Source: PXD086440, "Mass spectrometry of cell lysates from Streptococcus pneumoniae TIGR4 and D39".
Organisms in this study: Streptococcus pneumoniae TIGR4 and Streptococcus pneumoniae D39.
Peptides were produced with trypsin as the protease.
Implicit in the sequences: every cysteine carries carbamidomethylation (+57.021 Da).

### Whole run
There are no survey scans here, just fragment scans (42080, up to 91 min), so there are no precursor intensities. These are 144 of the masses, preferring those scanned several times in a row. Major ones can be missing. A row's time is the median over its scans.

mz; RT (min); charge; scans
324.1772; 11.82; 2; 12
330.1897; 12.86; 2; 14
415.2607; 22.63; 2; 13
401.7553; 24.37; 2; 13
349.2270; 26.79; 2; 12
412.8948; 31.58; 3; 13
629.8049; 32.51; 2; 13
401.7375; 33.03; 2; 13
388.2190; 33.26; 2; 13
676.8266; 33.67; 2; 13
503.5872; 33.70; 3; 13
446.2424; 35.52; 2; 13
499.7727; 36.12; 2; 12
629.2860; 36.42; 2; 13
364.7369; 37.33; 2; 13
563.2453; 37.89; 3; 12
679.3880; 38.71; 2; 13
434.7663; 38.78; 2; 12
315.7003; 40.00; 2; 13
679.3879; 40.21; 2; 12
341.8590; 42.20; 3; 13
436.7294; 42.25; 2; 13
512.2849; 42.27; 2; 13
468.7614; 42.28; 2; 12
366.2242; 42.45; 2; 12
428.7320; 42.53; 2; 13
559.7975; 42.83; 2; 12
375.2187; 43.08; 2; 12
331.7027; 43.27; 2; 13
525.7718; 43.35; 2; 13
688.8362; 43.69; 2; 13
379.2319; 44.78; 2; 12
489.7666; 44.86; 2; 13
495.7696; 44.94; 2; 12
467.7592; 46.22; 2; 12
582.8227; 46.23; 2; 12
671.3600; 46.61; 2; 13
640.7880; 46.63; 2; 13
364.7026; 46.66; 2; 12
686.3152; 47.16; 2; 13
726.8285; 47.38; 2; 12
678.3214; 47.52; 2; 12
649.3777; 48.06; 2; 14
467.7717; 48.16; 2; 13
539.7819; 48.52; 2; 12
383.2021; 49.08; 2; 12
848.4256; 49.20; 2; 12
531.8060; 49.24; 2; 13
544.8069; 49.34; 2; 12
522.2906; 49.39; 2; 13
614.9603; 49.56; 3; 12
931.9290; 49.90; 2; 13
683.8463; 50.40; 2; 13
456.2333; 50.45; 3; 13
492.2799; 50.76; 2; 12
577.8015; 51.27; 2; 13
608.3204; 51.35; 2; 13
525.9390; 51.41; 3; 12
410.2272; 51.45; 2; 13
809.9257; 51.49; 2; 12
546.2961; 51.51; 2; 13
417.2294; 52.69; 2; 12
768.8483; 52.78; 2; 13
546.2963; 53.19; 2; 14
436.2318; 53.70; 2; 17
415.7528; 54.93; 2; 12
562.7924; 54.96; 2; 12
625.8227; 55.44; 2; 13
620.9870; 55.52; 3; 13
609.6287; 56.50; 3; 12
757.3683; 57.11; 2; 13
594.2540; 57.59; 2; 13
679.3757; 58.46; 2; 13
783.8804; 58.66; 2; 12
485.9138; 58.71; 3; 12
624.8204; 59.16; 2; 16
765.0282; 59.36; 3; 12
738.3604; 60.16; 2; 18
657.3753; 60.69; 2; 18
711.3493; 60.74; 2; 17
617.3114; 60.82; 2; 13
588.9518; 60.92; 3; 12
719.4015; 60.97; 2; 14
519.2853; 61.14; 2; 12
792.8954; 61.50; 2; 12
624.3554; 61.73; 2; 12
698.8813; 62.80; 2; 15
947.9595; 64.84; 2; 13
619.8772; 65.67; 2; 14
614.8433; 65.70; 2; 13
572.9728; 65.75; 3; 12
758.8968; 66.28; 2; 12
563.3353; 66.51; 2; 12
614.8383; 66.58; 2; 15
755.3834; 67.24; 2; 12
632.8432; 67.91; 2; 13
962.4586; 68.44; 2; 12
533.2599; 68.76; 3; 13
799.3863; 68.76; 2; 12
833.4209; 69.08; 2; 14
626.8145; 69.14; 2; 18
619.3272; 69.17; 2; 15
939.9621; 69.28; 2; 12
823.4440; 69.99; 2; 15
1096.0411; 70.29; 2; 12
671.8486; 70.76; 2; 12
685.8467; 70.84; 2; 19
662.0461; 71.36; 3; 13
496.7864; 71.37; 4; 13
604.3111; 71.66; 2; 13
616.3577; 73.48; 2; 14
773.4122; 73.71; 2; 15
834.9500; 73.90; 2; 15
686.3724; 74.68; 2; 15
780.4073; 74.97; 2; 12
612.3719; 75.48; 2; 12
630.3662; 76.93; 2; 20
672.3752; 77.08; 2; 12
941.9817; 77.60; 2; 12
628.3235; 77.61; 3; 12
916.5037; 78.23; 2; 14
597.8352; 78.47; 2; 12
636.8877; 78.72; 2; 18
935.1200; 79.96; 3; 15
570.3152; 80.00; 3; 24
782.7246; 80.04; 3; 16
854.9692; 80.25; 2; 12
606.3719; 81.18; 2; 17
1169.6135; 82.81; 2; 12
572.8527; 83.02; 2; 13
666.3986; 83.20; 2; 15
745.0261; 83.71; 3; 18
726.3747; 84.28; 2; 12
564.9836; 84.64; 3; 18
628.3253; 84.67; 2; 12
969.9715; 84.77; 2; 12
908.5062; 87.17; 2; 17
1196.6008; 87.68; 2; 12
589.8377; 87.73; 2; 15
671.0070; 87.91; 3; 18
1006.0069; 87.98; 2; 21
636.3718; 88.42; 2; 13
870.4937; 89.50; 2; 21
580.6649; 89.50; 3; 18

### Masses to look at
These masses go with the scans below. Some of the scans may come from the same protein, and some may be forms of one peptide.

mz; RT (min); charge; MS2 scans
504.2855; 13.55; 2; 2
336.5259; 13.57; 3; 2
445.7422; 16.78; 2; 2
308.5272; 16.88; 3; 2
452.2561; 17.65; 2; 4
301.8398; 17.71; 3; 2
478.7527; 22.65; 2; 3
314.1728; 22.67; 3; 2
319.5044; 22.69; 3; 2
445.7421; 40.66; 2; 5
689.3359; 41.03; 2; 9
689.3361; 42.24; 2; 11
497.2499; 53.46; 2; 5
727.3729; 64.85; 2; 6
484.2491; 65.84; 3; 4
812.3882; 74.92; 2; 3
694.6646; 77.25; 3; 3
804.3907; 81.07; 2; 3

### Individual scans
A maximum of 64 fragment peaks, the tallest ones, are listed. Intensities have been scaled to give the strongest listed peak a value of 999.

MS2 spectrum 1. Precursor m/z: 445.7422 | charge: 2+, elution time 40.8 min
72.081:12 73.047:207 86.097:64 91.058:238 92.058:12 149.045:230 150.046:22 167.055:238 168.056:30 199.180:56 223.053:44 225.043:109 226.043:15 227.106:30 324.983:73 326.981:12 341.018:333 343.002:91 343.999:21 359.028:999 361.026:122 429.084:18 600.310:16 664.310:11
Rank 1: LIVGGM(ox)ER
Estimated confidence: weak, 60%
Competing matches: something else - weak, 40%
Source protein: Lysine--tRNA ligase (lysS, Q04LI2), if the peptide is right
Annotation: 72.081 [imm(V)]; 86.097 [imm(L/I)]; 199.180 [a2]; 600.310 [y6-CH4SO]; 664.310 [y6]

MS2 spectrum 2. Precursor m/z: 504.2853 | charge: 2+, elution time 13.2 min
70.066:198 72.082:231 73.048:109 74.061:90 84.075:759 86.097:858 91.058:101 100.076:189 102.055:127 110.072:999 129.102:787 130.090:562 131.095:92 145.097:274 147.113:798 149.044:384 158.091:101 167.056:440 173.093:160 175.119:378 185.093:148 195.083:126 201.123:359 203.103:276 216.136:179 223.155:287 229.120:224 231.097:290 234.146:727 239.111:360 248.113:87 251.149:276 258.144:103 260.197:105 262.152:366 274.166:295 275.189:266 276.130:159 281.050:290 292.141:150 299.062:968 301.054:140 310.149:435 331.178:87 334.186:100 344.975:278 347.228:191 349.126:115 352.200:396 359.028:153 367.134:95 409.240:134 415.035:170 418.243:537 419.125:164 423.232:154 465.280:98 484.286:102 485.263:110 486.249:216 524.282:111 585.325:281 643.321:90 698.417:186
Rank 1: ATHITHLSK
Estimated confidence: very strong, 99%
Competing matches: none
Source protein: Lysine--tRNA ligase (lysS, Q04LI2)
Annotation: 74.061 [imm(T)]; 86.097 [imm(L/I)]; 110.072 [imm(H)]; 129.102 [y1-H2O]; 145.097 [a2]; 147.113 [y1]; 173.093 [b2]; 216.136 [y2-H2O]; 234.146 [y2]; 292.141 [b3-H2O]; 310.149 [b3]; 331.178 [b6 2+]; 334.186 [int THI-H2O]; 347.228 [y3]; 352.200 [int THI]; 409.240 [y7-H2O 2+]; 418.243 [y7 2+]; 423.232 [b4]; 465.280 [int ITHL]; 484.286 [y4]; 524.282 [b5]; 585.325 [y5]; 643.321 [b6-H2O]; 698.417 [y6]

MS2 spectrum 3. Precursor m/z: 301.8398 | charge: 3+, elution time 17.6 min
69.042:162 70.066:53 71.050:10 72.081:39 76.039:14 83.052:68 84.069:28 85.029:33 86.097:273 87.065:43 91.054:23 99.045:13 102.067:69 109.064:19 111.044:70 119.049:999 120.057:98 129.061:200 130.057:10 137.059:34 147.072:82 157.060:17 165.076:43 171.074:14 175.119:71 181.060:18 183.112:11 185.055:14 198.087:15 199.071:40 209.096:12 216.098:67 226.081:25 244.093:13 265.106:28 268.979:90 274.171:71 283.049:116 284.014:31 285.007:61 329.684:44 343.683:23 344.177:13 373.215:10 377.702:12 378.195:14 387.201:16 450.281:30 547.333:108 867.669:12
Rank 1: INEPFKR
Estimated confidence: moderate, 80%
Competing matches: something else - very weak, 20%
Source protein: Lysine--tRNA ligase (lysS, Q04LI2), if the peptide is right
Annotation: 70.066 [imm(P)]; 86.097 [imm(L/I)]; 175.119 [y1]; 274.171 [y4 2+]; 329.684 [y5-H2O 2+]; 387.201 [y6-NH3 2+]; 450.281 [y3]; 547.333 [y4]

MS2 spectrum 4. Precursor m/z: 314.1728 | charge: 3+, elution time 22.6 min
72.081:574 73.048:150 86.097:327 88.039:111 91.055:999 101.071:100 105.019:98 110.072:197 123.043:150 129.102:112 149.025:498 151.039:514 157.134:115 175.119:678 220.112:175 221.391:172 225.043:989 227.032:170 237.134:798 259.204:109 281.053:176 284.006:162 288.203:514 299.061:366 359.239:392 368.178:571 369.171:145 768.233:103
Rank 1: VHMVDAIR
Estimated confidence: very strong, 99%
Competing matches: none
Source protein: Lysine--tRNA ligase (lysS, Q04LI2)
Annotation: 72.081 [imm(V)]; 86.097 [imm(L/I)]; 88.039 [imm(D)]; 110.072 [imm(H)]; 175.119 [y1]; 237.134 [b2]; 288.203 [y2]; 359.239 [y3]; 368.178 [b3]

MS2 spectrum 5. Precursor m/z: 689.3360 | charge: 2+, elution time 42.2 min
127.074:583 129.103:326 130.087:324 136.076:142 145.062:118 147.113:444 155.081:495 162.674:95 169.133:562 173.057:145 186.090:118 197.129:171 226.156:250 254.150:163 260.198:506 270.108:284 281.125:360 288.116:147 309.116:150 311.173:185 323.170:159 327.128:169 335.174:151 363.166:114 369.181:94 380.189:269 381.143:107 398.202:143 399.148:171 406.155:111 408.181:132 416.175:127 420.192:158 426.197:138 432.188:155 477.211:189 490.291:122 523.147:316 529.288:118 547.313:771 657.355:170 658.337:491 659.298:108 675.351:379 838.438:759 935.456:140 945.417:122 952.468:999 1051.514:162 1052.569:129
Rank 1: GDGPVNYQGTEIK
Estimated confidence: very strong, 98%
Competing matches: none
Source protein: Lysine--tRNA ligase (lysS, Q04LI2)
Annotation: 129.103 [y1-H2O]; 130.087 [y1-NH3]; 136.076 [imm(Y)]; 145.062 [a2]; 147.113 [y1]; 155.081 [int GP]; 169.133 [int PV-CO]; 173.057 [b2]; 186.090 [int QG]; 197.129 [int PV]; 254.150 [int GPV]; 260.198 [y2]; 270.108 [int DGP]; 309.116 [b4-H2O]; 311.173 [int PVN]; 327.128 [b4]; 369.181 [int DGPV]; 398.202 [a5]; 408.181 [b5-H2O]; 426.197 [b5]; 490.291 [y4]; 529.288 [y5-H2O]; 547.313 [y5]; 657.355 [y6-H2O]; 658.337 [y6-NH3]; 838.438 [y7]; 935.456 [y8-NH3]; 952.468 [y8]

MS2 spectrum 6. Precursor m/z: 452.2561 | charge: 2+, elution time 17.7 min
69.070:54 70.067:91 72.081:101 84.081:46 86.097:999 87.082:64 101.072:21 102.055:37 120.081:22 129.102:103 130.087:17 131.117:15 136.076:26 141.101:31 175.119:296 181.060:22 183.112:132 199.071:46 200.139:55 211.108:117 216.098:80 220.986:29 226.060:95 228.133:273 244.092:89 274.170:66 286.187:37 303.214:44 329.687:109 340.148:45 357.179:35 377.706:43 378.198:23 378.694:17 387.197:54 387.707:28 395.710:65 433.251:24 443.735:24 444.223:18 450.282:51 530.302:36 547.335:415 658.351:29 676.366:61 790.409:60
Rank 1: INEPFKR
Estimated confidence: very strong, 99%
Competing matches: none
Source protein: Lysine--tRNA ligase (lysS, Q04LI2)
Annotation: 70.067 [imm(P)]; 84.081 [imm(K-NH3)]; 86.097 [imm(L/I)]; 102.055 [imm(E)]; 120.081 [imm(F)]; 175.119 [y1]; 200.139 [a2]; 211.108 [b2-NH3]; 216.098 [int NE-CO]; 228.133 [b2]; 244.092 [int NE]; 274.170 [y4 2+]; 286.187 [y2-NH3]; 303.214 [y2]; 329.687 [y5-H2O 2+]; 340.148 [b3-NH3]; 357.179 [b3]; 387.197 [y6-NH3 2+]; 395.710 [y6 2+]; 433.251 [y3-NH3]; 443.735 [precursor-NH3 2+]; 450.282 [y3]; 530.302 [y4-NH3]; 547.335 [y4]; 676.366 [y5]; 790.409 [y6]

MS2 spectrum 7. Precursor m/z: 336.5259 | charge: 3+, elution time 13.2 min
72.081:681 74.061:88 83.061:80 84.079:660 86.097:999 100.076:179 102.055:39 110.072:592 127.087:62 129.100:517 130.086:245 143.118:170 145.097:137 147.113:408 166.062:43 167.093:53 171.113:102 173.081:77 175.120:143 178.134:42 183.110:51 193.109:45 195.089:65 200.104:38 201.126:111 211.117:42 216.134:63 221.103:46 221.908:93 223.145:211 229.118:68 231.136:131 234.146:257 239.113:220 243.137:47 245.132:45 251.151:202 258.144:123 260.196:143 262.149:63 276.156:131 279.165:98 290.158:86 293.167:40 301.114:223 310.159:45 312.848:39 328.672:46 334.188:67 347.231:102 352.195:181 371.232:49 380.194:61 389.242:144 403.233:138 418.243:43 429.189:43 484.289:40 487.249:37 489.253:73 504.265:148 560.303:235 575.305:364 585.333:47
Same neutral mass as scan 2, at another charge and at about the same time. The peaks in common include scan 2's y1, y2, y3, y4, y5 and y7 2+.
Rank 1: ATHITHLSK
Estimated confidence: very strong, 99%
Competing matches: none
Source protein: Lysine--tRNA ligase (lysS, Q04LI2)
Annotation: 74.061 [y1 2+]; 86.097 [imm(L/I)]; 110.072 [imm(H)]; 130.086 [y1-NH3]; 145.097 [a2]; 147.113 [y1]; 216.134 [y2-H2O]; 234.146 [y2]; 279.165 [y7 3+]; 293.167 [y5 2+]; 312.848 [y8 3+]; 347.231 [y3]; 418.243 [y7 2+]; 484.289 [y4]; 585.333 [y5]

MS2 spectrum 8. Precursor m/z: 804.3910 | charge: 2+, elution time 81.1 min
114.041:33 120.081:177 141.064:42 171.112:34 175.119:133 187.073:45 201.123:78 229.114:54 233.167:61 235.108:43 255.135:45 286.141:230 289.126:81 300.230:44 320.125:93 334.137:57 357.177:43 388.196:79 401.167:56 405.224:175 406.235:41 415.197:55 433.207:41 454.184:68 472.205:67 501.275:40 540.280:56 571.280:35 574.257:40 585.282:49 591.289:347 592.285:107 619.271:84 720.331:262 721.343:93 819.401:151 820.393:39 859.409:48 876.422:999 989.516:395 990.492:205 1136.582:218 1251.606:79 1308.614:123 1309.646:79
Rank 1: ADLGDFLGVEGEVMR
Estimated confidence: very strong, 99%
Competing matches: none
Source protein: Lysine--tRNA ligase (lysS, Q04LI2)
Annotation: 120.081 [imm(F)]; 171.112 [int LG]; 175.119 [y1]; 187.073 [b2]; 286.141 [int DLG]; 320.125 [int GDF]; 357.177 [b4]; 388.196 [y3-NH3]; 401.167 [int DLGD]; 405.224 [y3]; 433.207 [int LGDF]; 472.205 [b5]; 574.257 [y5-NH3]; 591.289 [y5]; 619.271 [b6]; 720.331 [y6]; 819.401 [y7]; 859.409 [y8-NH3]; 876.422 [y8]; 989.516 [y9]; 1136.582 [y10]; 1251.606 [y11]; 1308.614 [y12]

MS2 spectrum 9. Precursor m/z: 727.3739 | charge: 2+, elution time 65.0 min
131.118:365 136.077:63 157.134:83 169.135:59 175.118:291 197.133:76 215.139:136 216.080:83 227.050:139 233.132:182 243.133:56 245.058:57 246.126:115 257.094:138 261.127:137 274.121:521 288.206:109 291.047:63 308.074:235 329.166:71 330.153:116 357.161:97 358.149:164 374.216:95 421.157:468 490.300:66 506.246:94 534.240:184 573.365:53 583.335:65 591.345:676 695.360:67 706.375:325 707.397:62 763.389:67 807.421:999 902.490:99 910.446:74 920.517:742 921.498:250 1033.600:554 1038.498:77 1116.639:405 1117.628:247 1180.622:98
Rank 1: LCM(ox)LLTDTTTIR
Estimated confidence: very strong, 99%
Competing matches: none
Source protein: Lysine--tRNA ligase (lysS, Q04LI2)
Annotation: 175.118 [y1]; 215.139 [int LT]; 233.132 [int M(ox)L-CO]; 246.126 [a2]; 261.127 [int M(ox)L]; 274.121 [b2]; 288.206 [y2]; 308.074 [int CM(ox)]; 357.161 [b3-CH4SO]; 421.157 [b3]; 490.300 [y4]; 506.246 [a4]; 534.240 [b4]; 591.345 [y5]; 706.375 [y6]; 807.421 [y7]; 902.490 [y8-H2O]; 920.517 [y8]; 1033.600 [y9]; 1180.622 [y10]

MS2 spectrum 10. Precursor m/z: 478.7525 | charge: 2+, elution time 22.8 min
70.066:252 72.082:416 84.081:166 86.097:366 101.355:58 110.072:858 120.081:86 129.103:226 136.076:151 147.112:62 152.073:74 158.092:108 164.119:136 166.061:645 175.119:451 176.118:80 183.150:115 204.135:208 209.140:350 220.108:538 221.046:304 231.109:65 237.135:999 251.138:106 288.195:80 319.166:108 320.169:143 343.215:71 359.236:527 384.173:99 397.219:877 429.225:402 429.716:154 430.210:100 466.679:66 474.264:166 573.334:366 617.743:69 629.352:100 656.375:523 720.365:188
Relative to scan 4, this peptide measures about 15.99 Da heavier. Recurring here: that scan's b2, y1 and y3. Shifted by that mass: scan 4's b3 to 384.173.
Rank 1: VHM(ox)VDAIR
Estimated confidence: very strong, 99%
Competing matches: none
Source protein: Lysine--tRNA ligase (lysS, Q04LI2)
Annotation: 72.082 [imm(V)]; 86.097 [imm(L/I)]; 110.072 [imm(H)]; 158.092 [y1-NH3]; 175.119 [y1]; 209.140 [a2]; 237.135 [b2]; 320.169 [b3-CH4SO]; 359.236 [y3]; 384.173 [b3]; 397.219 [y7-CH4SO 2+]; 429.225 [y7 2+]; 474.264 [y4]; 573.334 [y5]; 656.375 [y6-CH4SO]; 720.365 [y6]

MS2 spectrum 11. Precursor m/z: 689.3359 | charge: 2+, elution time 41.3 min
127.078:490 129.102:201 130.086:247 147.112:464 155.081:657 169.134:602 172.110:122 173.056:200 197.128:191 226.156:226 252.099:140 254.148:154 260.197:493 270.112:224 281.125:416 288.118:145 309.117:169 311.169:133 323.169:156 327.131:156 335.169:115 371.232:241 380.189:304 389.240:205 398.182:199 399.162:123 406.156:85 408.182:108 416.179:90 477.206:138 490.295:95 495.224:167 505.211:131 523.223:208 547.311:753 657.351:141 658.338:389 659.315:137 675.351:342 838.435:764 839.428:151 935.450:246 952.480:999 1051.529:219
The same precursor as scan 5. The peaks in common include that scan's b2, b4, y1, y2, y4, y5, y7 and y8.
Rank 1: GDGPVNYQGTEIK
Estimated confidence: very strong, 98%
Competing matches: none
Source protein: Lysine--tRNA ligase (lysS, Q04LI2)
Annotation: 129.102 [y1-H2O]; 130.086 [y1-NH3]; 147.112 [y1]; 155.081 [int GP]; 169.134 [int PV-CO]; 173.056 [b2]; 197.128 [int PV]; 260.197 [y2]; 288.118 [int GTE]; 309.117 [b4-H2O]; 327.131 [b4]; 371.232 [y3-H2O]; 389.240 [y3]; 408.182 [b5-H2O]; 416.179 [int QGTE]; 490.295 [y4]; 523.223 [b6-NH3]; 547.311 [y5]; 657.351 [y6-H2O]; 658.338 [y6-NH3]; 659.315 [int PVNYQG]; 838.435 [y7]; 935.450 [y8-NH3]; 952.480 [y8]; 1051.529 [y9]

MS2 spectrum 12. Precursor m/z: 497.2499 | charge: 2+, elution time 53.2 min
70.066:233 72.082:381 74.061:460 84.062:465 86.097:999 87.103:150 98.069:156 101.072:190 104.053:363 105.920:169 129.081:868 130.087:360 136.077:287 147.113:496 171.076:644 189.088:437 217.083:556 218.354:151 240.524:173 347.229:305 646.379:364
Rank 1: TDMGELSIK
Estimated confidence: very strong, 99%
Competing matches: none
Source protein: Lysine--tRNA ligase (lysS, Q04LI2)
Annotation: 74.061 [a1]; 86.097 [imm(L/I)]; 104.053 [imm(M)]; 130.087 [y1-NH3]; 147.113 [y1]; 189.088 [a2]; 217.083 [b2]; 347.229 [y3]; 646.379 [y6]

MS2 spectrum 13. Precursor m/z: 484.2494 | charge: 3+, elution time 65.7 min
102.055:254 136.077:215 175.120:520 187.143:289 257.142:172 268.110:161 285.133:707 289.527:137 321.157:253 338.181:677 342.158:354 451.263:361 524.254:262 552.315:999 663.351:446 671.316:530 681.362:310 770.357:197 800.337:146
Rank 1: FHGLTDVETIYR
Estimated confidence: very strong, 99%
Competing matches: none
Source protein: Lysine--tRNA ligase (lysS, Q04LI2)
Annotation: 102.055 [imm(E)]; 136.077 [imm(Y)]; 175.120 [y1]; 257.142 [a2]; 285.133 [b2]; 321.157 [y2-NH3]; 338.181 [y2]; 342.158 [b3]; 451.263 [y3]; 552.315 [y4]; 663.351 [y5-H2O]; 671.316 [b6]; 681.362 [y5]

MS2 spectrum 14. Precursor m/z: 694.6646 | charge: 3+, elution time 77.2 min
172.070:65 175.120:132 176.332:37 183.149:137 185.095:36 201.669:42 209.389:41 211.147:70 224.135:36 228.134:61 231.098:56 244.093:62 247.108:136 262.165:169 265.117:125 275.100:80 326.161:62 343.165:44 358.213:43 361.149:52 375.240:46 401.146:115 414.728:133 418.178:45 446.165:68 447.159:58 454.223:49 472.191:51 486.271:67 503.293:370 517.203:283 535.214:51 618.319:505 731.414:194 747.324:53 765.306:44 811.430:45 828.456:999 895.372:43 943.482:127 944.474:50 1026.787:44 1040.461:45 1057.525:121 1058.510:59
Rank 1: EYGNAFTELNDPIDQLSR
Estimated confidence: very strong, 99%
Competing matches: none
Source protein: Lysine--tRNA ligase (lysS, Q04LI2)
Annotation: 172.070 [int GN]; 175.120 [y1]; 228.134 [int LN]; 231.098 [int TE]; 244.093 [int DQ]; 265.117 [a2]; 275.100 [b2-H2O]; 414.728 [y7 2+]; 446.165 [b4-H2O]; 486.271 [y4-NH3]; 503.293 [y4]; 517.203 [b5-H2O]; 535.214 [b5]; 618.319 [y5]; 811.430 [y7-NH3]; 828.456 [y7]; 943.482 [y8]; 1057.525 [y9]

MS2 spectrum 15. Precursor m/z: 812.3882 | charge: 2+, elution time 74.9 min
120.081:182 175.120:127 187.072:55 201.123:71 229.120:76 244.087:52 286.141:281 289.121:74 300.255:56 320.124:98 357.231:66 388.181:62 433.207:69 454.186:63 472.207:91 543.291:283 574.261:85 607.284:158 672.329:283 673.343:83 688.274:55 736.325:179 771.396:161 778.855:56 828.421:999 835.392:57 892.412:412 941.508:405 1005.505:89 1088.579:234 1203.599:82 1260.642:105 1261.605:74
Relative to scan 8, this peptide measures about 15.99 Da heavier. Shared peaks include that scan's b2, b5 and y1. Moved by the same mass: that scan's y5 to 607.284, y6 to 736.325, y7 to 835.392, y8 to 892.412, y9 to 1005.505.
Rank 1: ADLGDFLGVEGEVM(ox)R
Estimated confidence: very strong, 99%
Competing matches: none
Source protein: Lysine--tRNA ligase (lysS, Q04LI2)
Annotation: 120.081 [imm(F)]; 175.120 [y1]; 187.072 [b2]; 286.141 [int DLG]; 320.124 [int GDF]; 433.207 [int LGDF]; 454.186 [b5-H2O]; 472.207 [b5]; 543.291 [y5-CH4SO]; 607.284 [y5]; 672.329 [y6-CH4SO]; 736.325 [y6]; 771.396 [y7-CH4SO]; 828.421 [y8-CH4SO]; 835.392 [y7]; 892.412 [y8]; 941.508 [y9-CH4SO]; 1005.505 [y9]; 1088.579 [y10-CH4SO]; 1203.599 [y11-CH4SO]

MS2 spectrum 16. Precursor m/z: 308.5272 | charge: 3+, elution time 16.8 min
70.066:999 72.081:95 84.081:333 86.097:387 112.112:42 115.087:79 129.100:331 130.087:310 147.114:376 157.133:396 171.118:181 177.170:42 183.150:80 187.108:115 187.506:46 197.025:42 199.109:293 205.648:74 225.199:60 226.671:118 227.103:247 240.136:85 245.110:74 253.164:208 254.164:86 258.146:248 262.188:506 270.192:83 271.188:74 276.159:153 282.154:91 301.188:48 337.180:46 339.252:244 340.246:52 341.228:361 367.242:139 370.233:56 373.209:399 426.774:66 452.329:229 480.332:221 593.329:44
Rank 1: ALRPLPEK
Estimated confidence: very strong, 99%
Competing matches: none
Source protein: Lysine--tRNA ligase (lysS, Q04LI2)
Annotation: 70.066 [imm(P)]; 84.081 [imm(K-NH3)]; 86.097 [imm(L/I)]; 130.087 [y1-NH3]; 147.114 [y1]; 157.133 [a2]; 171.118 [b3 2+]; 187.108 [y3 2+]; 199.109 [int PE-CO]; 227.103 [int PE]; 254.164 [int RP]; 258.146 [y2-H2O]; 270.192 [int LR]; 276.159 [y2]; 341.228 [b3]; 370.233 [y6 2+]; 373.209 [y3]; 426.774 [y7 2+]; 480.332 [int LRPL]

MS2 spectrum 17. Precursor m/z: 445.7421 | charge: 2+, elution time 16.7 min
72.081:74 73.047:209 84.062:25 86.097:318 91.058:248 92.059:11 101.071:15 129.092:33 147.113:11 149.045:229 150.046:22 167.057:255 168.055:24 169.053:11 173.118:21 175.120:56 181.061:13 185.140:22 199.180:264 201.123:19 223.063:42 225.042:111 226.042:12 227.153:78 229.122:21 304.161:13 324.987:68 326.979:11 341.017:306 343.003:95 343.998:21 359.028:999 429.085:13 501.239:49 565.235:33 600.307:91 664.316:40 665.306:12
Rank 1: LIVGGM(ox)ER
Estimated confidence: very strong, 99%
Competing matches: none
Source protein: Lysine--tRNA ligase (lysS, Q04LI2)
Annotation: 72.081 [imm(V)]; 86.097 [imm(L/I)]; 175.120 [y1]; 199.180 [a2]; 304.161 [y2]; 501.239 [y5-CH4SO]; 565.235 [y5]; 600.307 [y6-CH4SO]; 664.316 [y6]

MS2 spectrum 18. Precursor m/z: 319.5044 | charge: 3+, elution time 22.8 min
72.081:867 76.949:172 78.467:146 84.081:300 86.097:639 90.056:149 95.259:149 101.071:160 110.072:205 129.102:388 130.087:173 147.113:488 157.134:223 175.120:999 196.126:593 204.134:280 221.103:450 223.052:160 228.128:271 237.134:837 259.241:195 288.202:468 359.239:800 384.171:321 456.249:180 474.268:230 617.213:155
The same neutral mass as scan 10, in a different charge state and at about the same time. The peaks in common include scan 10's b2, b3, y1, y3 and y4.
Rank 1: VHM(ox)VDAIR
Estimated confidence: very strong, 99%
Competing matches: none
Source protein: Lysine--tRNA ligase (lysS, Q04LI2)
Annotation: 72.081 [imm(V)]; 86.097 [imm(L/I)]; 110.072 [imm(H)]; 175.120 [y1]; 237.134 [b2]; 288.202 [y2]; 359.239 [y3]; 384.171 [b3]; 456.249 [y4-H2O]; 474.268 [y4]

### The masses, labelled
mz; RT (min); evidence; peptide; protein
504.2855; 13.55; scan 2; ATHITHLSK; lysS
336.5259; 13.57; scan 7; ATHITHLSK; lysS
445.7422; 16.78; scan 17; LIVGGM(ox)ER; lysS
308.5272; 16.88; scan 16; ALRPLPEK; lysS
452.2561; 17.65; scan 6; INEPFKR; lysS
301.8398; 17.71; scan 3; INEPFKR (uncertain); lysS, if the peptide is right
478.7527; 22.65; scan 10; VHM(ox)VDAIR; lysS
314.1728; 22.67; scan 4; VHMVDAIR; lysS
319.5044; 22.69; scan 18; VHM(ox)VDAIR; lysS
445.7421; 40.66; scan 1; LIVGGM(ox)ER (uncertain); lysS, if the peptide is right
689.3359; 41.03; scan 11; GDGPVNYQGTEIK; lysS
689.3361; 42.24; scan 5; GDGPVNYQGTEIK; lysS
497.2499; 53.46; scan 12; TDMGELSIK; lysS
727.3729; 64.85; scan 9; LCM(ox)LLTDTTTIR; lysS
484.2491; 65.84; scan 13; FHGLTDVETIYR; lysS
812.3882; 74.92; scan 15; ADLGDFLGVEGEVM(ox)R; lysS
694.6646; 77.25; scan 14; EYGNAFTELNDPIDQLSR; lysS
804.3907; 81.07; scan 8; ADLGDFLGVEGEVMR; lysS

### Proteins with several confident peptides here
- Scans 2, 4, 5, 6, 7, 8, 9, 10, 11, 12, 13, 14, 15, 16, 17 and 18: 11 peptides of Lysine--tRNA ligase (lysS, Q04LI2). These scans cover residues 110-162, 241-248, 301-328, 416-433 and 476-487 of its 496 residues. Scans 1 and 3 may belong here too.